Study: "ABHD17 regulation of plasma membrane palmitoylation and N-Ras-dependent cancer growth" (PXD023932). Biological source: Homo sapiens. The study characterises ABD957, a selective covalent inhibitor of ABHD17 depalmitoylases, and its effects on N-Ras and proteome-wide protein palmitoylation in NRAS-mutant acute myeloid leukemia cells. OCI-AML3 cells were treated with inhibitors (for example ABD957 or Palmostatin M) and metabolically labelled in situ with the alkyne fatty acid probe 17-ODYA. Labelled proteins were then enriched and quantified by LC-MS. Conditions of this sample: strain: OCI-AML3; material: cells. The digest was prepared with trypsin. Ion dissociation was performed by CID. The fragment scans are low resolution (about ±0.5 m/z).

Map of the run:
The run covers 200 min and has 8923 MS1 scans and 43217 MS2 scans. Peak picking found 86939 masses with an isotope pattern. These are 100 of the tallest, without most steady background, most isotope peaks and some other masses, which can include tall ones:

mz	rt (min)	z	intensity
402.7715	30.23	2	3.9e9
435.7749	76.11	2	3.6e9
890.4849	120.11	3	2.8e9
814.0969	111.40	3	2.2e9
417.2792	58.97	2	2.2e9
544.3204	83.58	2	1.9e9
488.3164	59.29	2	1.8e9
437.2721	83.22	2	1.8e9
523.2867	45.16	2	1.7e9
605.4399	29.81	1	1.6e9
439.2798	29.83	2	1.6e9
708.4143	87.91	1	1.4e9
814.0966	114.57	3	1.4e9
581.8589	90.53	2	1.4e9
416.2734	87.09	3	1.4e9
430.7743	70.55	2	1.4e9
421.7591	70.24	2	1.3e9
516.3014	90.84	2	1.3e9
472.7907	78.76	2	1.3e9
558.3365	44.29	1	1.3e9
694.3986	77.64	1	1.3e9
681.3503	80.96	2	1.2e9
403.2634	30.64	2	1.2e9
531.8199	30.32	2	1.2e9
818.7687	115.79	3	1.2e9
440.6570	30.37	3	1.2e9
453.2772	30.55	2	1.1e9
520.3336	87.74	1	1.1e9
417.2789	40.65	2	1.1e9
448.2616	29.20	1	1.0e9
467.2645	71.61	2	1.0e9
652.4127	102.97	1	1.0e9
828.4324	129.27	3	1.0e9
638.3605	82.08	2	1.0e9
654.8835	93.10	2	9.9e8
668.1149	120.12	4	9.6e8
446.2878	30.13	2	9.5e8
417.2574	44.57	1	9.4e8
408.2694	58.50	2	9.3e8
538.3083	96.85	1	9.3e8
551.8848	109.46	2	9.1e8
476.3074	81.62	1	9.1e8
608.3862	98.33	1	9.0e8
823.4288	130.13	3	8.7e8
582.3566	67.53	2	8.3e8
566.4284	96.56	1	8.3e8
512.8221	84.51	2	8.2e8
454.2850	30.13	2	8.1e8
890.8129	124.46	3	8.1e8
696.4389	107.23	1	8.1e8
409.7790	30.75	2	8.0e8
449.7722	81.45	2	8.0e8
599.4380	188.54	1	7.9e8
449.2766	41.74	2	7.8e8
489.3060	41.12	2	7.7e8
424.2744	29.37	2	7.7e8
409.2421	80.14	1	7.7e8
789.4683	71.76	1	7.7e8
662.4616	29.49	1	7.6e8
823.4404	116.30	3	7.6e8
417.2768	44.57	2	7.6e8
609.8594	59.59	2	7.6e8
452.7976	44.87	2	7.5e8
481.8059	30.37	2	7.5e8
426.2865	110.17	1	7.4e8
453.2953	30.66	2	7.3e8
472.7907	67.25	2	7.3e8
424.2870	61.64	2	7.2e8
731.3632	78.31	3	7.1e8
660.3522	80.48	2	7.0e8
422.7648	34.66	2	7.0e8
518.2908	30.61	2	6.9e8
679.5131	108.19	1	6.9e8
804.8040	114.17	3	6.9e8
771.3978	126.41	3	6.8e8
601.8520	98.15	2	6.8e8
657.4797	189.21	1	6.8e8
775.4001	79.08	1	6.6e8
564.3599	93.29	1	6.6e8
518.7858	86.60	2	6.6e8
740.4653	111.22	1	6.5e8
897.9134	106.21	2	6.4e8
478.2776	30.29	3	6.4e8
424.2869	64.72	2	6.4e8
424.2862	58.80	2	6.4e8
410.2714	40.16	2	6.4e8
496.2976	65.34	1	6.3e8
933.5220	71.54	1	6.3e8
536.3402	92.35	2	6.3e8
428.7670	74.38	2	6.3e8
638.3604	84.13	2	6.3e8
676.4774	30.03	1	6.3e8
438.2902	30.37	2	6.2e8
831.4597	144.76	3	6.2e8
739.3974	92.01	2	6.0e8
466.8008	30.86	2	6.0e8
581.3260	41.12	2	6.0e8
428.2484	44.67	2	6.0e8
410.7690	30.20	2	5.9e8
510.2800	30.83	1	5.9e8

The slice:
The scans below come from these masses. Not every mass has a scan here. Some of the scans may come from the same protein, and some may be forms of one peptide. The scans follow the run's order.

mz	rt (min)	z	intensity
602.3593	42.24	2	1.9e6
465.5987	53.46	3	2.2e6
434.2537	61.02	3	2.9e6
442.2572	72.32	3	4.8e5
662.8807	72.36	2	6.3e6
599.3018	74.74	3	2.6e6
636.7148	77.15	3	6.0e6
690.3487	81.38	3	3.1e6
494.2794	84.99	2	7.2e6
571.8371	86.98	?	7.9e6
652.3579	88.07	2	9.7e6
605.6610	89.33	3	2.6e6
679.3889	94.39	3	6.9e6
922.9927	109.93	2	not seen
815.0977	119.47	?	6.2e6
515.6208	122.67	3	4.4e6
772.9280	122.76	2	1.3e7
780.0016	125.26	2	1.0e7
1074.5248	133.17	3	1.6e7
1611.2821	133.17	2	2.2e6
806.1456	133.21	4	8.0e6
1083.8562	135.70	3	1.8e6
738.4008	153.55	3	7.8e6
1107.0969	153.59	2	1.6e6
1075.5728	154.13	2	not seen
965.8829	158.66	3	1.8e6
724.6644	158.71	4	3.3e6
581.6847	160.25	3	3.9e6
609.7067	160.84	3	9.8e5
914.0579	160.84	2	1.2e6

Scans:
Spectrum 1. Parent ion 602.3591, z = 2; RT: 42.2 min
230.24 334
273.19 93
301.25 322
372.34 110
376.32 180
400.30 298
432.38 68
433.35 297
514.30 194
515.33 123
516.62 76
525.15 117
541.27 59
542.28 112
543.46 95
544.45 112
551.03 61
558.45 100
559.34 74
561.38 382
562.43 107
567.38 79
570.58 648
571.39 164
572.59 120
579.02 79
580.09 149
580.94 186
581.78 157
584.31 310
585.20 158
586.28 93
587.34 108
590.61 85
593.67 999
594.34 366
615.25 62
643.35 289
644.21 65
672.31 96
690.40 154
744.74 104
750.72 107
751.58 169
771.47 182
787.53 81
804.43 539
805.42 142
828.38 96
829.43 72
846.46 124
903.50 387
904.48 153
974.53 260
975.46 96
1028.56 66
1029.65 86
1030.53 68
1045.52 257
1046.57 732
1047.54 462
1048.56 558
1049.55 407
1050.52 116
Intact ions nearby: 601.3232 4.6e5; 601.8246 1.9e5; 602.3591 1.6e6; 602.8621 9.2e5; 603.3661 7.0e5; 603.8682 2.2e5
Marked peaks:
y1 +K(+229.16) 376.32
y2 +G 433.35
y3 +Q 561.38
y4 +E 690.40
y5 +N 804.43
y6 +V 903.50
b1 +(+229.16)-A 301.25
b2 +V 400.30
b3 +N 514.30
b4 +E 643.35
b5 +Q 771.47
b6 +G 828.38
a1 273.19
a2 372.34
precursor-H2O²⁺ 593.67
precursor-NH3²⁺ 594.34
y3 M+1 562.43
b4 M+1 644.21
y5 M+1 805.42
y6 M+1 904.48
Putative peptide: (+229.16)-AVNEQGK(+229.16)
Confidence: 99%
From: Prostaglandin E synthase 2 (PTGES2, Q9H7Z7)

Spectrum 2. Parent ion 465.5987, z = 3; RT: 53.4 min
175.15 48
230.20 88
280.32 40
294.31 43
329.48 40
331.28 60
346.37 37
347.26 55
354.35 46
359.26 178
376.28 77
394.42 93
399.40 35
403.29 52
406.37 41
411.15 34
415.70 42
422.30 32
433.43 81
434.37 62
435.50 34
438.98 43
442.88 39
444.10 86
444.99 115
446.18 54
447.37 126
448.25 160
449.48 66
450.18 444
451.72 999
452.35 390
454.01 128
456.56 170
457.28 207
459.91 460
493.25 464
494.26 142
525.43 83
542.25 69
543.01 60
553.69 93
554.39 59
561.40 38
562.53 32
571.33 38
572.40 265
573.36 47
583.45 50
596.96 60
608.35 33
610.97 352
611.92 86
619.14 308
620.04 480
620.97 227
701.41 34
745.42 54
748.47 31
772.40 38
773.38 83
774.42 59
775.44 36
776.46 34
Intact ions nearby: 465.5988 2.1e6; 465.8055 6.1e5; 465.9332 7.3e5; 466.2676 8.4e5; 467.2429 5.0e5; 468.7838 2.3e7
Marked peaks:
y1 +R 175.15
y4 +FGN 493.25
y5 +D 608.35
b3²⁺ +(+229.16)-K(+229.16)AE 394.42
b4²⁺ +D 451.72
b5²⁺ +F 525.43
b6²⁺ +G 553.69
b7²⁺ +N 610.97
precursor-H2O³⁺ 459.91
y4 M+1 494.26
Putative peptide: (+229.16)-K(+229.16)AEDFGNR
Confidence: 99%
From: Endoplasmic reticulum mannosyl-oligosaccharide 1,2-alpha-mannosidase (MAN1B1, Q9UKM7)

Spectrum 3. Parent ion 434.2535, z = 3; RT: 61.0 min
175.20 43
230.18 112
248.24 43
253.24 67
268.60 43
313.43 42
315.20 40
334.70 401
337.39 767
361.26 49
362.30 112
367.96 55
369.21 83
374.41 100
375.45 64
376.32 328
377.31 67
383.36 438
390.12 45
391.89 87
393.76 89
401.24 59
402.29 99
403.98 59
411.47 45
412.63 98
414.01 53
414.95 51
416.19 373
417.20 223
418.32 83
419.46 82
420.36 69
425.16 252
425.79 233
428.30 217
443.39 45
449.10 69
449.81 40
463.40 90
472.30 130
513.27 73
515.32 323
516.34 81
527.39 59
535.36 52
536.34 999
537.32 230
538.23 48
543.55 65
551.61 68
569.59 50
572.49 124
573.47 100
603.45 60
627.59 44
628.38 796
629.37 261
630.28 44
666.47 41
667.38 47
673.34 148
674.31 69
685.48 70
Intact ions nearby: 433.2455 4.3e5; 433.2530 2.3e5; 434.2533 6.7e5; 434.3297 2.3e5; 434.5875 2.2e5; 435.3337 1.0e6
Marked peaks:
y1 +K(+229.16) 376.32
y2 +C(+57.02) 536.34
y3 +H 673.34
y3²⁺ 337.39
y4²⁺ +I 393.76
y5²⁺ +V 443.39
b2 +(+229.16)-GE 416.19
b3 +V 515.32
b4 +I 628.38
b5²⁺ +H 383.36
b6²⁺ +C(+57.02) 463.40
b5-H2O²⁺ 374.41
precursor-H2O³⁺ 428.30
y1 M+1 377.31
b3 M+1 516.34
y2 M+1 537.32
b4 M+1 629.37
y3 M+1 674.31
Putative peptide: (+229.16)-GEVIHC(+57.02)K(+229.16)
Confidence: 95%
From: Syntaxin-11 (STX11, O75558)

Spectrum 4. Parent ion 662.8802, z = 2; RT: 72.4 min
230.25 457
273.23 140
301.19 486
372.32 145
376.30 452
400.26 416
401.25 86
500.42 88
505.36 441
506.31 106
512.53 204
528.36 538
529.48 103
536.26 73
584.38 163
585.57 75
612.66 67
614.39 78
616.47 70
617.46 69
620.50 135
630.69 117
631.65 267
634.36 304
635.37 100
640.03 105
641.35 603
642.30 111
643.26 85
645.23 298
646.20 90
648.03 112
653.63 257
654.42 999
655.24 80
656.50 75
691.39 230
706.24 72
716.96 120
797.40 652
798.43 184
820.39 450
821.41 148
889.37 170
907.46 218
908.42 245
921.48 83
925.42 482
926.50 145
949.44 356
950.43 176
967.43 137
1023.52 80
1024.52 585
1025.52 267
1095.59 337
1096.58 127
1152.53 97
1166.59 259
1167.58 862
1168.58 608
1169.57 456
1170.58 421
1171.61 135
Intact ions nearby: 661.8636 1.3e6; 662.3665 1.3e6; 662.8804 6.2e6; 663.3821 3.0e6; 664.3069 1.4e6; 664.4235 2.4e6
Marked peaks:
y1 +K(+229.16) 376.30
y2 +E 505.36
y3 +E 634.36
y4 +Y 797.40
y5 +Q 925.42
y6 +V 1024.52
b1 +(+229.16)-A 301.19
b2 +V 400.26
b3 +Q 528.36
b4 +Y 691.39
b5 +E 820.39
b6 +E 949.44
y3-H2O 616.47
y5-H2O 907.46
y5-NH3 908.42
a1 273.23
a2 372.32
a3 500.42
a6 921.48
b2 M+1 401.25
y2 M+1 506.31
b3 M+1 529.48
y3 M+1 635.37
y4 M+1 798.43
b5 M+1 821.41
y5 M+1 926.50
b6 M+1 950.43
y6 M+1 1025.52
Putative peptide: (+229.16)-AVQYEEK(+229.16)
Confidence: 99%
From: Syntaxin-11 (STX11, O75558)

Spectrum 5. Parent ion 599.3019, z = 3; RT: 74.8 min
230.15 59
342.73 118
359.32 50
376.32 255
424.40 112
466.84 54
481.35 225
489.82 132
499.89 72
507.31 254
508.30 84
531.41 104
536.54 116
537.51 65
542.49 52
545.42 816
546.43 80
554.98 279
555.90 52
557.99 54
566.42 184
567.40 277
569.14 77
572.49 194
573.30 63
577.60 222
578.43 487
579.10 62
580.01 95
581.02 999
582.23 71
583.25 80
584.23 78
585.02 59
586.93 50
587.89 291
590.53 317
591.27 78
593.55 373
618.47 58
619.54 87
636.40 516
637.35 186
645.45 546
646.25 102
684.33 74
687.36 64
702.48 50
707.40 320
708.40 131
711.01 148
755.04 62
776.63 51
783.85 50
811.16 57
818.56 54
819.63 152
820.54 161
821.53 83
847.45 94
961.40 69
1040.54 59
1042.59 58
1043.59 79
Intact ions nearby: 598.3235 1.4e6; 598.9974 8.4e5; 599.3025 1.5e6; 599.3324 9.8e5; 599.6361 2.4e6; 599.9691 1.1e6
Marked peaks:
y1 +K(+229.16) 376.32
y2 +M 507.31
y3 +E 636.40
y4 +A 707.40
b3 +(+229.16)-AMH 569.14
b4 +D 684.33
b4²⁺ 342.73
b5 +Y 847.45
b5²⁺ 424.40
b6 +N 961.40
b6²⁺ 481.35
b7²⁺ +Q 545.42
b8²⁺ +A 581.02
b9²⁺ +E 645.45
b10²⁺ +M 711.01
y1-NH3 359.32
b7-H2O²⁺ 536.54
precursor-H2O³⁺ 593.55
y2 M+1 508.30
y3 M+1 637.35
y4 M+1 708.40
Putative peptide: (+229.16)-AMHDYNQAEMK(+229.16)
Confidence: 99%
From: Syntaxin-11 (STX11, O75558)

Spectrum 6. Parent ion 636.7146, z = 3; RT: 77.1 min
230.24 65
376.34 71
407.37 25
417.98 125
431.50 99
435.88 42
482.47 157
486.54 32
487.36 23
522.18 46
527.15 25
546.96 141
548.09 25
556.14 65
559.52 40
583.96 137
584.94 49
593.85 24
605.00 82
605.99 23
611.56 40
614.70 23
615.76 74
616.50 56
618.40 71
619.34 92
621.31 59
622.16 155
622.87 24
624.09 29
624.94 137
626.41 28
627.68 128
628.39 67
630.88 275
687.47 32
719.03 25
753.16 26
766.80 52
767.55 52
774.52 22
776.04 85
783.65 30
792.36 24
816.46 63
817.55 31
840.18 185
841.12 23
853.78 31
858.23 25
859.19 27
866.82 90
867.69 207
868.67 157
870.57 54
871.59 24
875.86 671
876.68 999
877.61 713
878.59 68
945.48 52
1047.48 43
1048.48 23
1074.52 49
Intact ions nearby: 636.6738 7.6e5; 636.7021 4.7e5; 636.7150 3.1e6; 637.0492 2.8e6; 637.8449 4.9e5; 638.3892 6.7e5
Marked peaks:
y1 +K(+229.16) 376.34
y3²⁺ +K(+229.16)T 417.98
y4²⁺ +E 482.47
y5²⁺ +E 546.96
y6²⁺ +E 611.56
y9²⁺ +EVT 776.04
b4 687.47
b5 +E 816.46
b6 +E 945.48
b7 +E 1074.52
precursor-H2O³⁺ 630.88
Putative peptide: K(+229.16)EVTEEEK(+229.16)TK(+229.16)
Confidence: 70%
Alternative assignments: (+229.16)-KEVTEEEK(+229.16)TK(+229.16), 15%; anything else, 15%
From: Histone deacetylase 1 (HDAC1, Q13547)

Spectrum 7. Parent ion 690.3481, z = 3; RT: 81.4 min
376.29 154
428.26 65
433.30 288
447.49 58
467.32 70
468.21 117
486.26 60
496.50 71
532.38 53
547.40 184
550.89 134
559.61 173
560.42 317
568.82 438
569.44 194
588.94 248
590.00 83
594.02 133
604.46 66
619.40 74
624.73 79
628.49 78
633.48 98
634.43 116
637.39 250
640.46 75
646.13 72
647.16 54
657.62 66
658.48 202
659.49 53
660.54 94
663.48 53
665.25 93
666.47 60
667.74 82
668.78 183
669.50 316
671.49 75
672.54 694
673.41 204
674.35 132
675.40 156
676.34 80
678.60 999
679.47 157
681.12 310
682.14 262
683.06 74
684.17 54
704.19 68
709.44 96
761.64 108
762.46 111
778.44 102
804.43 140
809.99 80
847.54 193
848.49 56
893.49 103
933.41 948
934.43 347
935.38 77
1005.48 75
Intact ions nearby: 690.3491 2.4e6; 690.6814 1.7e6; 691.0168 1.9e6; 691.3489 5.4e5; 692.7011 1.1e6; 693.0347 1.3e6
Marked peaks:
y1 +K(+229.16) 376.29
y2 +G 433.30
y3 +N 547.40
y4 +S 634.43
y6 +SG 778.44
y10²⁺ 568.82
y11²⁺ +E 633.48
b5 804.43
b6 +E 933.41
b9-H2O²⁺ 594.02
b10-H2O²⁺ 637.39
b12-H2O²⁺ 709.44
b14-H2O²⁺ 809.99
b11-H2O²⁺ or y12-H2O²⁺ 681.12
b15²⁺ or y7-H2O 847.54
b6 M+1 934.43
Putative peptide: (+229.16)-MNESLEPSSSSGSNGK(+229.16)
Confidence: 99%
From: Ras-related protein Rab-3D (RAB3D, O95716)

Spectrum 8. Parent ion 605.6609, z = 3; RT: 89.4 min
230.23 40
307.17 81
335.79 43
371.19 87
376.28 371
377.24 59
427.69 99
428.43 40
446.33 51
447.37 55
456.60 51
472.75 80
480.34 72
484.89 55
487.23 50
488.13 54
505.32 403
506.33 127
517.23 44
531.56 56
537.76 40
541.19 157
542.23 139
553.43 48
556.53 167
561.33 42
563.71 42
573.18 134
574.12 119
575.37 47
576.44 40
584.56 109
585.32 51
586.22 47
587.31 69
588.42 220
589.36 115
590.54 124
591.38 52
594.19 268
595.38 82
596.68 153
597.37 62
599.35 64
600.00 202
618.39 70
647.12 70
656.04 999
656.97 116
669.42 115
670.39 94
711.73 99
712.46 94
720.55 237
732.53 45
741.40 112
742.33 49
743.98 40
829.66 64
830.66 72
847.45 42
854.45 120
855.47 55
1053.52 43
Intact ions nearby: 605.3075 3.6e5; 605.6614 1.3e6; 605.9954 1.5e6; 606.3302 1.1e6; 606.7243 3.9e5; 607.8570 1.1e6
Marked peaks:
y1 +K(+229.16) 376.28
y2 +E 505.32
y3 +L 618.39
y4 +N 732.53
y5 +D 847.45
y7²⁺ +LN 537.76
b5 741.40
b5²⁺ 371.19
b6 +L 854.45
b6²⁺ 427.69
b7²⁺ +N 484.89
b10²⁺ +DNL 656.04
b11²⁺ +E 720.55
b9-H2O²⁺ 590.54
y8²⁺ or b3 573.18
precursor-H2O³⁺ 600.00
y1 M+1 377.24
y2 M+1 506.33
b5 M+1 742.33
b6 M+1 855.47
Putative peptide: (+229.16)-NS(+27.99)NPALNDNLEK(+229.16)
Confidence: 85%
Alternative assignments: anything else, 15%
From: Chloride intracellular channel protein 1 (CLIC1, O00299)

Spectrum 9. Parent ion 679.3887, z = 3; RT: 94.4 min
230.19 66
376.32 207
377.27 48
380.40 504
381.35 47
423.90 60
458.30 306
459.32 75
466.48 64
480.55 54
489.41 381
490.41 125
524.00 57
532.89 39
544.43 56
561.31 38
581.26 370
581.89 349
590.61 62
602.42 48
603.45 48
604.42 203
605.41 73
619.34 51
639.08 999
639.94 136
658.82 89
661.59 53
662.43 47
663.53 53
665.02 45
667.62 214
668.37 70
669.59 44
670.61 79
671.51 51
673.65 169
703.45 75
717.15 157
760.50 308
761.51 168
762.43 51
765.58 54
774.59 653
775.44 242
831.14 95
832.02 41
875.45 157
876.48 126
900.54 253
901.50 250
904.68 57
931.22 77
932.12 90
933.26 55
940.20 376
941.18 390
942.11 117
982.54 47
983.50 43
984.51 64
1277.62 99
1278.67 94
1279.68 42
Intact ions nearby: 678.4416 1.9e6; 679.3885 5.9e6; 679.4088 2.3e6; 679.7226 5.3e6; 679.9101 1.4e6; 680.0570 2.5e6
Marked peaks:
y1 +K(+229.16) 376.32
y2 +L 489.41
y3 +D 604.42
y4 +V 703.45
y5 +G 760.50
y10 1277.62
b3²⁺ +(+229.16)-GK(+229.16)D 380.40
b4²⁺ +S 423.90
b6²⁺ +LS 524.00
b7²⁺ +D 581.26
b8²⁺ +D 639.08
b9²⁺ +G 667.62
b10²⁺ +V 717.15
b11²⁺ +D 774.59
b12²⁺ +L 831.14
b9-NH3²⁺ or b9-H2O²⁺ 658.82
y6 or y12²⁺ 875.45
precursor-H2O³⁺ 673.65
y1 M+1 377.27
y2 M+1 490.41
y3 M+1 605.41
y5 M+1 761.51
y10 M+1 1278.67
Putative peptide: (+229.16)-GK(+229.16)DSLSDDGVDLK(+229.16)
Confidence: 99%
From: Tyrosine-protein kinase Lyn (LYN, P07948)

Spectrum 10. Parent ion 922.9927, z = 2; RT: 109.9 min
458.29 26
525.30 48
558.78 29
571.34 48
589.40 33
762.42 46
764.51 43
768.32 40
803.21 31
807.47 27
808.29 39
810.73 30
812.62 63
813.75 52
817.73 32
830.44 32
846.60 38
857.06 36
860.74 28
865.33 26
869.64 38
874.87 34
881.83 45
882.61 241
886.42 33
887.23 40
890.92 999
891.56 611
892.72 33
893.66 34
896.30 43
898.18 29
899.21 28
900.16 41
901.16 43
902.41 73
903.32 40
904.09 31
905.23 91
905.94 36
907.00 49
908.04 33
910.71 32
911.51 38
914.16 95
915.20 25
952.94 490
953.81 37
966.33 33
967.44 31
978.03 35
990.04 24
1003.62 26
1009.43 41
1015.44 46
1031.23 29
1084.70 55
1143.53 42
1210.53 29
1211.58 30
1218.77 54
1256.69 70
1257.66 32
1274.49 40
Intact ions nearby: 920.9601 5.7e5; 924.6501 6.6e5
Marked peaks:
y5 589.40
y7 +QL 830.44
y11 1274.49
b2 +(+229.16)-DL 458.29
b6 886.42
b7 +E 1015.44
b8 +Q 1143.53
precursor-H2O²⁺ 914.16
Putative peptide: (+229.16)-DLISNNEQLPM(+15.99)LGR
Confidence: 90%
From: HLA class II histocompatibility antigen gamma chain (CD74, P04233)

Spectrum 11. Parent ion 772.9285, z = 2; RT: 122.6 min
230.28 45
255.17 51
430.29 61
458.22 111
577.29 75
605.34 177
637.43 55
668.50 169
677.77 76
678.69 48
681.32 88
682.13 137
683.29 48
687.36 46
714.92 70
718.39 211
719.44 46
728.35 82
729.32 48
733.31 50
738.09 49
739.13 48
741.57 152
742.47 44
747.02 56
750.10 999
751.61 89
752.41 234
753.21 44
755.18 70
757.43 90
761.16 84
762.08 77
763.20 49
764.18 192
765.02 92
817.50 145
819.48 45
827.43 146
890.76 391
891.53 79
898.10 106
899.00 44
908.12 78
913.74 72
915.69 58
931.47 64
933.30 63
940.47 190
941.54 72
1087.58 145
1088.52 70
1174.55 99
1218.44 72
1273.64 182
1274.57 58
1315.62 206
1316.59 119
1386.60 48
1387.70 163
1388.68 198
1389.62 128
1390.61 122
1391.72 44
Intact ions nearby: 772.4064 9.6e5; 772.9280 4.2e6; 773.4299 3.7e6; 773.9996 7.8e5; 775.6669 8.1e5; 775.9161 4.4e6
Marked peaks:
y6 728.35
y7 +V 827.43
y8 +I 940.47
y9 +F 1087.58
b2 +(+229.16)-PM 458.22
b3 +F 605.34
b4 +I 718.39
b5 +V 817.50
b6 +N 931.47
b8 +T(+27.99)N 1174.55
b9 +V 1273.64
y2-NH3 255.17
a2 430.29
a3 577.29
precursor-H2O²⁺ 764.18
b4 M+1 719.44
y6 M+1 729.32
y8 M+1 941.54
y9 M+1 1088.52
b9 M+1 1274.57
Putative peptide: (+229.16)-PMFIVNT(+27.99)NVPR
Confidence: 85%
Alternative assignments: anything else, 15%
From: Macrophage migration inhibitory factor (MIF, P14174)

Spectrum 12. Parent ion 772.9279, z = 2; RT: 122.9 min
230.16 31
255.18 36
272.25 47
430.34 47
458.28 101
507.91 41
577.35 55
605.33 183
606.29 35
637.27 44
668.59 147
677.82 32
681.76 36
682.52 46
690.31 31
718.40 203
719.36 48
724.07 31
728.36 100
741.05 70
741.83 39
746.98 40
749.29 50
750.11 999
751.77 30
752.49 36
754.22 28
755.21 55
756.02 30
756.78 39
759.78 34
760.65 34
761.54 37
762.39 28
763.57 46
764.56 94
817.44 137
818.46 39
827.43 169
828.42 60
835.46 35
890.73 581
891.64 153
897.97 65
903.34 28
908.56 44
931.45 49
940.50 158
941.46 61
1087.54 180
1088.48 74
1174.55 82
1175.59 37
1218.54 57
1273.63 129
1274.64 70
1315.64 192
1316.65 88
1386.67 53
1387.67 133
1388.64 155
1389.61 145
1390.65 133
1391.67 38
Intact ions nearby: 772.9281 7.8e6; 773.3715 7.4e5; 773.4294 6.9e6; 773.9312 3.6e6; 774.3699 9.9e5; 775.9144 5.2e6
Same precursor as scan 11 and at about the same time. The peaks in common include scan 11's b5, b6, b8, b9, y6, y7, y8 and y9.
Marked peaks:
y2 +PR 272.25
y6 728.36
y7 +V 827.43
y8 +I 940.50
y9 +F 1087.54
y10 +M 1218.54
b2 +(+229.16)-PM 458.28
b3 +F 605.33
b4 +I 718.40
b5 +V 817.44
b6 +N 931.45
b8 +T(+27.99)N 1174.55
b9 +V 1273.63
y2-NH3 255.18
a2 430.34
a3 577.35
a4 690.31
b3 M+1 606.29
b4 M+1 719.36
b5 M+1 818.46
y7 M+1 828.42
y8 M+1 941.46
y9 M+1 1088.48
b8 M+1 1175.59
b9 M+1 1274.64
Putative peptide: (+229.16)-PMFIVNT(+27.99)NVPR
Confidence: 90%
From: Macrophage migration inhibitory factor (MIF, P14174)

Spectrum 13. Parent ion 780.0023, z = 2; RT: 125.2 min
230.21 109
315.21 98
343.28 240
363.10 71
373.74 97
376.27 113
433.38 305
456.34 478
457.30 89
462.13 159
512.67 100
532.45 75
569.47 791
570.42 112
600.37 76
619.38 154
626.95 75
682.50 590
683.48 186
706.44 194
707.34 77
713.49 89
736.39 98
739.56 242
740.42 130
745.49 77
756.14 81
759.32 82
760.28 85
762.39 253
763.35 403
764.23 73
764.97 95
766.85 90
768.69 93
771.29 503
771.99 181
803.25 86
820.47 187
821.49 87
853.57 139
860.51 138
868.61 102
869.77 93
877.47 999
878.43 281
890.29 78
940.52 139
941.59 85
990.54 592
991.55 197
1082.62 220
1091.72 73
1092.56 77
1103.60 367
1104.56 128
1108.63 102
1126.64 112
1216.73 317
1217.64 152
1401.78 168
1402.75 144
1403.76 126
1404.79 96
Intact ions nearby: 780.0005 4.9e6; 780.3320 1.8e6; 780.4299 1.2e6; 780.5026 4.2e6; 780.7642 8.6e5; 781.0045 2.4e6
Marked peaks:
y1 +K(+229.16) 376.27
y2 +G 433.38
y3 +V 532.45
y4 +S 619.38
y5 +S 706.44
y6 +N 820.47
y7 +G 877.47
y8 +I 990.54
y9 +L 1103.60
y10 +L 1216.73
b1 +(+229.16)-L 343.28
b2 +L 456.34
b3 +L 569.47
b4 +I 682.50
b5 +G 739.56
b6 +N 853.57
b7 +S 940.52
b9 +SV 1126.64
y7-NH3 860.51
b9-H2O 1108.63
a1 315.21
precursor-H2O²⁺ 771.29
b2 M+1 457.30
b3 M+1 570.42
b4 M+1 683.48
y5 M+1 707.34
b5 M+1 740.42
y6 M+1 821.49
y7 M+1 878.43
b7 M+1 941.59
y8 M+1 991.55
y9 M+1 1104.56
y10 M+1 1217.64
Putative peptide: (+229.16)-LLLIGNSSVGK(+229.16)
Confidence: 85%
Alternative assignments: (+229.16)-LLIIGNSSVGK(+229.16), 5%; (+229.16)-ILIIGNSSVGK(+229.16), 5%
From: Ras-related protein Rab-3D (RAB3D, O95716) (or a close relative)

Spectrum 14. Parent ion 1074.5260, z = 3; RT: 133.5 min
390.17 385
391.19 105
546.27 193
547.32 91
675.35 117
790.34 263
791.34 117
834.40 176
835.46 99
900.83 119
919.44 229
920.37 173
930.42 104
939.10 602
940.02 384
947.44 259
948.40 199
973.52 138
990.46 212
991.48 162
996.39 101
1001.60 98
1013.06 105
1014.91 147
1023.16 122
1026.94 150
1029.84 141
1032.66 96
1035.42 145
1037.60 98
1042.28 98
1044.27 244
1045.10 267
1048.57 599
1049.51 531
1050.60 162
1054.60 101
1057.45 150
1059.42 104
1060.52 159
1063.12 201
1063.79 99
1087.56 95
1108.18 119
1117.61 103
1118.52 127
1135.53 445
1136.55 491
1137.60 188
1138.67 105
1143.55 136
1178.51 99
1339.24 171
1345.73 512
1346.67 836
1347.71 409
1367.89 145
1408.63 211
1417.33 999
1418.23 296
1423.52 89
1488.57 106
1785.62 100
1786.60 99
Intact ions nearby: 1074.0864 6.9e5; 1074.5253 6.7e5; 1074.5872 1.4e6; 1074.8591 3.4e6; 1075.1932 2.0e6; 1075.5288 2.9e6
Marked peaks:
y3 +SQR 390.17
y5 +GV 546.27
y6 +E 675.35
y7 +D 790.34
y8 +E 919.44
y9 +A 990.46
y11 +TS 1178.51
y17²⁺ 939.10
y19²⁺ +PL 1044.27
y20²⁺ +S 1087.56
b5 834.40
b6 +L 947.44
b7 +T 1048.57
b8 +S 1135.53
b10 +PL 1345.73
y10-H2O 1059.42
y10-NH3 1060.52
b8-H2O 1117.61
b8-NH3 1118.52
y3 M+1 391.19
y5 M+1 547.32
y7 M+1 791.34
b5 M+1 835.46
y8 M+1 920.37
b6 M+1 948.40
y9 M+1 991.48
Putative peptide: (+229.16)-VLDNYLTSPLPEEVDETSAEDEGVSQR
Confidence: 90%
From: Chloride intracellular channel protein 1 (CLIC1, O00299)

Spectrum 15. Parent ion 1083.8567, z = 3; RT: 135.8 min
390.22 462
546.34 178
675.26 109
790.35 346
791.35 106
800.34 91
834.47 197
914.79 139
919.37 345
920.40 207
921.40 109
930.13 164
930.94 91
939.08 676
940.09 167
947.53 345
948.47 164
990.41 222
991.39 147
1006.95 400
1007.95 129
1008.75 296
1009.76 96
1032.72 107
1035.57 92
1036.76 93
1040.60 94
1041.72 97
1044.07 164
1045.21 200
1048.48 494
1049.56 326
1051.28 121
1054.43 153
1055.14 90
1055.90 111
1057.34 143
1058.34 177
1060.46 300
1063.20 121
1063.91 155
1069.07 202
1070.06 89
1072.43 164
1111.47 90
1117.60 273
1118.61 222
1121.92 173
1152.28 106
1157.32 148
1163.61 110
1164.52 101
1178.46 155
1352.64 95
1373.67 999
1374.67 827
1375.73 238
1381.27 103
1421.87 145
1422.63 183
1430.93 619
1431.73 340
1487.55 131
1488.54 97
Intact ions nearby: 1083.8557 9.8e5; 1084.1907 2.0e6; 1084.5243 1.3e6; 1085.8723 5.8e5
Relative to scan 14, this peptide measures about 27.99 Da heavier. Shared peaks include scan 14's y5, y6, y7, y8, y9, y11, y17²⁺ and y19²⁺. Shifted by that mass: that scan's b8 to 1163.61, b10 to 1373.67.
Marked peaks:
y3 +SQR 390.22
y5 +GV 546.34
y6 +E 675.26
y7 +D 790.35
y8 +E 919.37
y9 +A 990.41
y11 +TS 1178.46
y13 +DE 1422.63
y17²⁺ 939.08
y19²⁺ +PL 1044.07
y21²⁺ +TS(+27.99) 1152.28
b5 834.47
b6 +L 947.53
b7 +T 1048.48
b8 +S(+27.99) 1163.61
b10 +PL 1373.67
b14²⁺ 914.79
b16²⁺ +DE 1036.76
b22²⁺ 1352.64
b23²⁺ +G 1381.27
b24²⁺ +V 1430.93
y10-NH3 1060.46
b24-H2O²⁺ 1421.87
y7 M+1 791.35
y8 M+1 920.40
b6 M+1 948.47
y9 M+1 991.39
b7 M+1 1049.56
b8 M+1 1164.52
b10 M+1 1374.67
Putative peptide: (+229.16)-VLDNYLTS(+27.99)PLPEEVDETSAEDEGVSQR
Confidence: 70%
Alternative assignments: (+229.16)-VLDNYLT(+27.99)SPLPEEVDETSAEDEGVSQR, 15%; anything else, 15%
From: Chloride intracellular channel protein 1 (CLIC1, O00299)

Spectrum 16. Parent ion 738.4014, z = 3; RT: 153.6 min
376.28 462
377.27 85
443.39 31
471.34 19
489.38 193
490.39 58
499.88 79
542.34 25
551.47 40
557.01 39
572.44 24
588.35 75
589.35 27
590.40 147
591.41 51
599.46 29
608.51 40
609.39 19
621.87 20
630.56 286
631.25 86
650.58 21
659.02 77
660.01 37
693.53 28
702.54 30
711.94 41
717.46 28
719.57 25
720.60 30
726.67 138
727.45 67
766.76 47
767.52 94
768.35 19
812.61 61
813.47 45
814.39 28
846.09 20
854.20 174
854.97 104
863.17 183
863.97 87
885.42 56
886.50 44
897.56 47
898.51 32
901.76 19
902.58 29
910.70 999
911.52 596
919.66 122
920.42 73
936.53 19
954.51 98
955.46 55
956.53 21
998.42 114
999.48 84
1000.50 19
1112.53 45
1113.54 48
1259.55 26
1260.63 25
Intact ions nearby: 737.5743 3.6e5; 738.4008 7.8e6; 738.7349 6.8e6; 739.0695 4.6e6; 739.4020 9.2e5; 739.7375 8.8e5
Marked peaks:
y1 +K(+229.16) 376.28
y2 +I 489.38
y3 +T 590.40
y5 +C(+57.02)F 897.56
y6 +G 954.51
y7²⁺ +F 551.47
y8²⁺ +N 608.51
b3 +(+229.16)-WTA 588.35
b6 +PEA 885.42
b7 +I 998.42
b7²⁺ 499.88
b8 +N 1112.53
b9²⁺ +F 630.56
b10²⁺ +G 659.02
b13²⁺ +C(+57.02)FT 863.17
b14²⁺ +I 919.66
y2-H2O 471.34
y3-H2O 572.44
b13-H2O²⁺ 854.20
b14-H2O²⁺ 910.70
y1 M+1 377.27
y2 M+1 490.39
b3 M+1 589.35
y3 M+1 591.41
y5 M+1 898.51
y6 M+1 955.46
b7 M+1 999.48
Putative peptide: (+229.16)-WTAPEAINFGC(+57.02)FTIK(+229.16)
Confidence: 99%
From: Tyrosine-protein kinase Lyn (LYN, P07948)

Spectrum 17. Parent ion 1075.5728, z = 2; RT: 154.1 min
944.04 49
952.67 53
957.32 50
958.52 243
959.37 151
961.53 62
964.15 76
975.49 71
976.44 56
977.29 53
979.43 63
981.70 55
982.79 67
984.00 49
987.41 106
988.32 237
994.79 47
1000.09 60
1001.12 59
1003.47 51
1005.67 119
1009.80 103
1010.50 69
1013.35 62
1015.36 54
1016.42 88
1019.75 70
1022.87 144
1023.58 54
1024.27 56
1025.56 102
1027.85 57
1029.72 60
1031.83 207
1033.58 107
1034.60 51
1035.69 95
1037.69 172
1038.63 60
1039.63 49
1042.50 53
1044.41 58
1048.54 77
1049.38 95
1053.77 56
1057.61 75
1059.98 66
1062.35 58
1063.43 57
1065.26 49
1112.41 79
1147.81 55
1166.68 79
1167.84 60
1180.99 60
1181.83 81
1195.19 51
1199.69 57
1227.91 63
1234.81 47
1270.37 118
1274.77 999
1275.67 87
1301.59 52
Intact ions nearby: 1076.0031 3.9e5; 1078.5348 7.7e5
Marked peaks: none made
Putative peptide: unassigned

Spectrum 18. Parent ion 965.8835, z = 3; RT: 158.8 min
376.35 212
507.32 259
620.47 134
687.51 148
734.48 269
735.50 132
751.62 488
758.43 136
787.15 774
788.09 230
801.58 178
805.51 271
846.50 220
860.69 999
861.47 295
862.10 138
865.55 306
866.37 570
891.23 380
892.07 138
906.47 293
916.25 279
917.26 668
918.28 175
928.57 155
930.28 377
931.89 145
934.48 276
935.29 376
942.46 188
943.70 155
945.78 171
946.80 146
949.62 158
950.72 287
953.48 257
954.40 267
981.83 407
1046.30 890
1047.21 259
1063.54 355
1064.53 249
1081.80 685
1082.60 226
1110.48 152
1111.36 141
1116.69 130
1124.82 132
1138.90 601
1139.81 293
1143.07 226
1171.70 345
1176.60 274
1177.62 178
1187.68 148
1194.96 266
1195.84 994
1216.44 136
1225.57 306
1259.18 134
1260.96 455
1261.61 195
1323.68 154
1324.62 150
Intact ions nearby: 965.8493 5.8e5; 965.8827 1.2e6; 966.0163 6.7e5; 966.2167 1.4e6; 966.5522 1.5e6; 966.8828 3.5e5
Marked peaks:
y1 +K(+229.16) 376.35
y2 +M 507.32
y3 +L 620.47
y4 +N 734.48
y5 +A 805.51
y6 +E 934.48
y7 +E 1063.54
y8 +L 1176.60
y9 +F 1323.68
b3 +(+229.16)-TLK(+229.16) 801.58
b7 1187.68
b9²⁺ +SV 687.51
b10²⁺ +Q 751.62
b11²⁺ +A 787.15
b12²⁺ +F 860.69
b13²⁺ +L 917.26
b14²⁺ +E 981.83
b15²⁺ +E 1046.30
b16²⁺ +A 1081.80
b17²⁺ +N 1138.90
b19²⁺ +LM 1260.96
y4 M+1 735.50
y7 M+1 1064.53
y8 M+1 1177.62
y9 M+1 1324.62
Putative peptide: (+229.16)-TLK(+229.16)PGTMSVQAFLEEANLMK(+229.16)
Confidence: 99%
From: Tyrosine-protein kinase Lyn (LYN, P07948)

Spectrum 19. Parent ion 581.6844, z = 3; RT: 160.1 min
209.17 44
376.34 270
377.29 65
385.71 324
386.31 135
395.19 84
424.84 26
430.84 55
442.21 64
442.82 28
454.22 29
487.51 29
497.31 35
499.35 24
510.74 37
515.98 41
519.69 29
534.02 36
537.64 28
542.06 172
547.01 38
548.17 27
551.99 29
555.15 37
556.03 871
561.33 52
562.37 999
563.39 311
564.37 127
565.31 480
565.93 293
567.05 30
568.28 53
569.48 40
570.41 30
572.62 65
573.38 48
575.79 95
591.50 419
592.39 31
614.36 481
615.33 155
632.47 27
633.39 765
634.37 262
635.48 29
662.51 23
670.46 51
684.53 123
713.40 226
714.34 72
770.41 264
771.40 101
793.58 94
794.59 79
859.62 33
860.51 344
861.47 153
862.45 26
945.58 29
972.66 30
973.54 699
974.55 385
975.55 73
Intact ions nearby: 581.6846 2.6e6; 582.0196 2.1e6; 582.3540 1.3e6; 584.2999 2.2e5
Marked peaks:
y1 +K(+229.16) 376.34
y2 +W 562.37
y3 +A 633.39
y4 +H 770.41
y4²⁺ 385.71
y5²⁺ +L 442.21
y6²⁺ +F 515.98
y7²⁺ +V 565.31
b2 +(+229.16)-GV 386.31
b3 +I 499.35
b4 +D 614.36
b5 +V 713.40
b6 +F 860.51
b6²⁺ 430.84
b7 +L 973.54
b8²⁺ +H 556.03
b9²⁺ +A 591.50
b10²⁺ +W 684.53
precursor-H2O³⁺ 575.79
y1 M+1 377.29
y2 M+1 563.39
y3 M+1 634.37
b5 M+1 714.34
y4 M+1 771.40
b6 M+1 861.47
b7 M+1 974.55
Putative peptide: (+229.16)-GVIDVFLHAWK(+229.16)
Confidence: 99%
From: Endoplasmic reticulum mannosyl-oligosaccharide 1,2-alpha-mannosidase (MAN1B1, Q9UKM7)

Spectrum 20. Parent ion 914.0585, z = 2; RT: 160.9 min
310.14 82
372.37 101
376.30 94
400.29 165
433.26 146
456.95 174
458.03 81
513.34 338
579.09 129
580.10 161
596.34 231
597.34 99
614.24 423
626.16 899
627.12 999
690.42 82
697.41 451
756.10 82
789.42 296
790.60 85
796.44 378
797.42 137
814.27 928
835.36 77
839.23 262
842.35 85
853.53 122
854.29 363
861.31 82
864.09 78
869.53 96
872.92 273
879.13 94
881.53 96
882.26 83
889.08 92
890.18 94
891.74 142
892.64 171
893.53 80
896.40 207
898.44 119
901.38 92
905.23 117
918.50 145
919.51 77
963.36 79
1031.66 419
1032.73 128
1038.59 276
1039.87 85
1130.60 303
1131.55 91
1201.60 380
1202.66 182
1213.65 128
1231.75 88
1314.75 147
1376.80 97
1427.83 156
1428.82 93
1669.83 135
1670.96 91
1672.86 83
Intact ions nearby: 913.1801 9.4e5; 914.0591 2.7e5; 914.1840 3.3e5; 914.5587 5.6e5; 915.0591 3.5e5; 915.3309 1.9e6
Marked peaks:
y1 +K(+229.16) 376.30
y2 +G 433.26
y3 +Y 596.34
y4 +T 697.41
y5 +V 796.44
y7 +EI 1038.59
y8 +Y 1201.60
y9 +L 1314.75
y10 +L 1427.83
b2 +(+229.16)-GI 400.29
b3 +L 513.34
b5 +LY 789.42
b6 +E 918.50
b7 +I 1031.66
b8 +V 1130.60
b9 +T 1231.75
b9-H2O 1213.65
b10-H2O 1376.80
a2 372.37
precursor-H2O²⁺ 905.23
y3 M+1 597.34
b5 M+1 790.60
y5 M+1 797.42
b6 M+1 919.51
b7 M+1 1032.73
b8 M+1 1131.55
y8 M+1 1202.66
y10 M+1 1428.82
Putative peptide: (+229.16)-GILLYEIVTYGK(+229.16)
Confidence: 99%
From: Tyrosine-protein kinase Lyn (LYN, P07948)

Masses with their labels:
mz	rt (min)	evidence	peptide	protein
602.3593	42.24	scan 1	(+229.16)-AVNEQGK(+229.16)	PTGES2
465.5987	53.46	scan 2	(+229.16)-K(+229.16)AEDFGNR	MAN1B1
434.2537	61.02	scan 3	(+229.16)-GEVIHC(+57.02)K(+229.16)	STX11
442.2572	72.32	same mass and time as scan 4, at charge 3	(+229.16)-AVQYEEK(+229.16)	STX11
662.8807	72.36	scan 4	(+229.16)-AVQYEEK(+229.16)	STX11
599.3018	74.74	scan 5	(+229.16)-AMHDYNQAEMK(+229.16)	STX11
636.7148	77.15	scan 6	K(+229.16)EVTEEEK(+229.16)TK(+229.16) (site uncertain)	HDAC1
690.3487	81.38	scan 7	(+229.16)-MNESLEPSSSSGSNGK(+229.16)	RAB3D
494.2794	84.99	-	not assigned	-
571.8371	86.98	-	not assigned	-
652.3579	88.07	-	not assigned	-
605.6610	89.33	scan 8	(+229.16)-NS(+27.99)NPALNDNLEK(+229.16)	CLIC1
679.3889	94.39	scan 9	(+229.16)-GK(+229.16)DSLSDDGVDLK(+229.16)	LYN
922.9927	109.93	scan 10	(+229.16)-DLISNNEQLPM(+15.99)LGR	CD74
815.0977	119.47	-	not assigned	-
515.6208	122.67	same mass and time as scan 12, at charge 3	(+229.16)-PMFIVNT(+27.99)NVPR	MIF
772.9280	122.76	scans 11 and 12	(+229.16)-PMFIVNT(+27.99)NVPR	MIF
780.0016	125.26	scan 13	(+229.16)-LLLIGNSSVGK(+229.16)	RAB3D (or a close relative)
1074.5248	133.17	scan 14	(+229.16)-VLDNYLTSPLPEEVDETSAEDEGVSQR	CLIC1
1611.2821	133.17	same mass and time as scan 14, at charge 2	(+229.16)-VLDNYLTSPLPEEVDETSAEDEGVSQR	CLIC1
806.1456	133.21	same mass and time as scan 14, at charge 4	(+229.16)-VLDNYLTSPLPEEVDETSAEDEGVSQR	CLIC1
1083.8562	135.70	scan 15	(+229.16)-VLDNYLTS(+27.99)PLPEEVDETSAEDEGVSQR (site uncertain)	CLIC1
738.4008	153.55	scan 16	(+229.16)-WTAPEAINFGC(+57.02)FTIK(+229.16)	LYN
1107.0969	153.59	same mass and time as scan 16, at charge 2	(+229.16)-WTAPEAINFGC(+57.02)FTIK(+229.16)	LYN
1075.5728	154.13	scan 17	not assigned	-
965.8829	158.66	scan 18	(+229.16)-TLK(+229.16)PGTMSVQAFLEEANLMK(+229.16)	LYN
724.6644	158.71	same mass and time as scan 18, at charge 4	(+229.16)-TLK(+229.16)PGTMSVQAFLEEANLMK(+229.16)	LYN
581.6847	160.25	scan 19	(+229.16)-GVIDVFLHAWK(+229.16)	MAN1B1
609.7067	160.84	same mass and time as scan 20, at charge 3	(+229.16)-GILLYEIVTYGK(+229.16)	LYN
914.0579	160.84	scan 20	(+229.16)-GILLYEIVTYGK(+229.16)	LYN

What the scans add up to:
- Scans 2 and 19: 2 peptides of Endoplasmic reticulum mannosyl-oligosaccharide 1,2-alpha-mannosidase (MAN1B1, Q9UKM7). These scans cover residues 252-262 and 354-361 of its 699 residues.
- Scans 3, 4 and 5: 3 peptides of Syntaxin-11 (STX11, O75558). These scans cover residues 97-103, 142-152 and 266-272 of its 287 residues.
- Scans 7 and 13: 2 peptides of Ras-related protein Rab-3D (RAB3D, O95716). These scans cover residues 25-35 and 187-202 of its 219 residues. 1 of the peptides could also come from a close relative.
- Scans 8, 14 and 15: 2 peptides of Chloride intracellular channel protein 1 (CLIC1, O00299). These scans cover residues 120-131 and 139-165 of its 241 residues.
- Scans 9, 16, 18 and 20: 4 peptides of Tyrosine-protein kinase Lyn (LYN, P07948). These scans cover residues 8-20, 276-295, 409-423 and 430-441 of its 512 residues.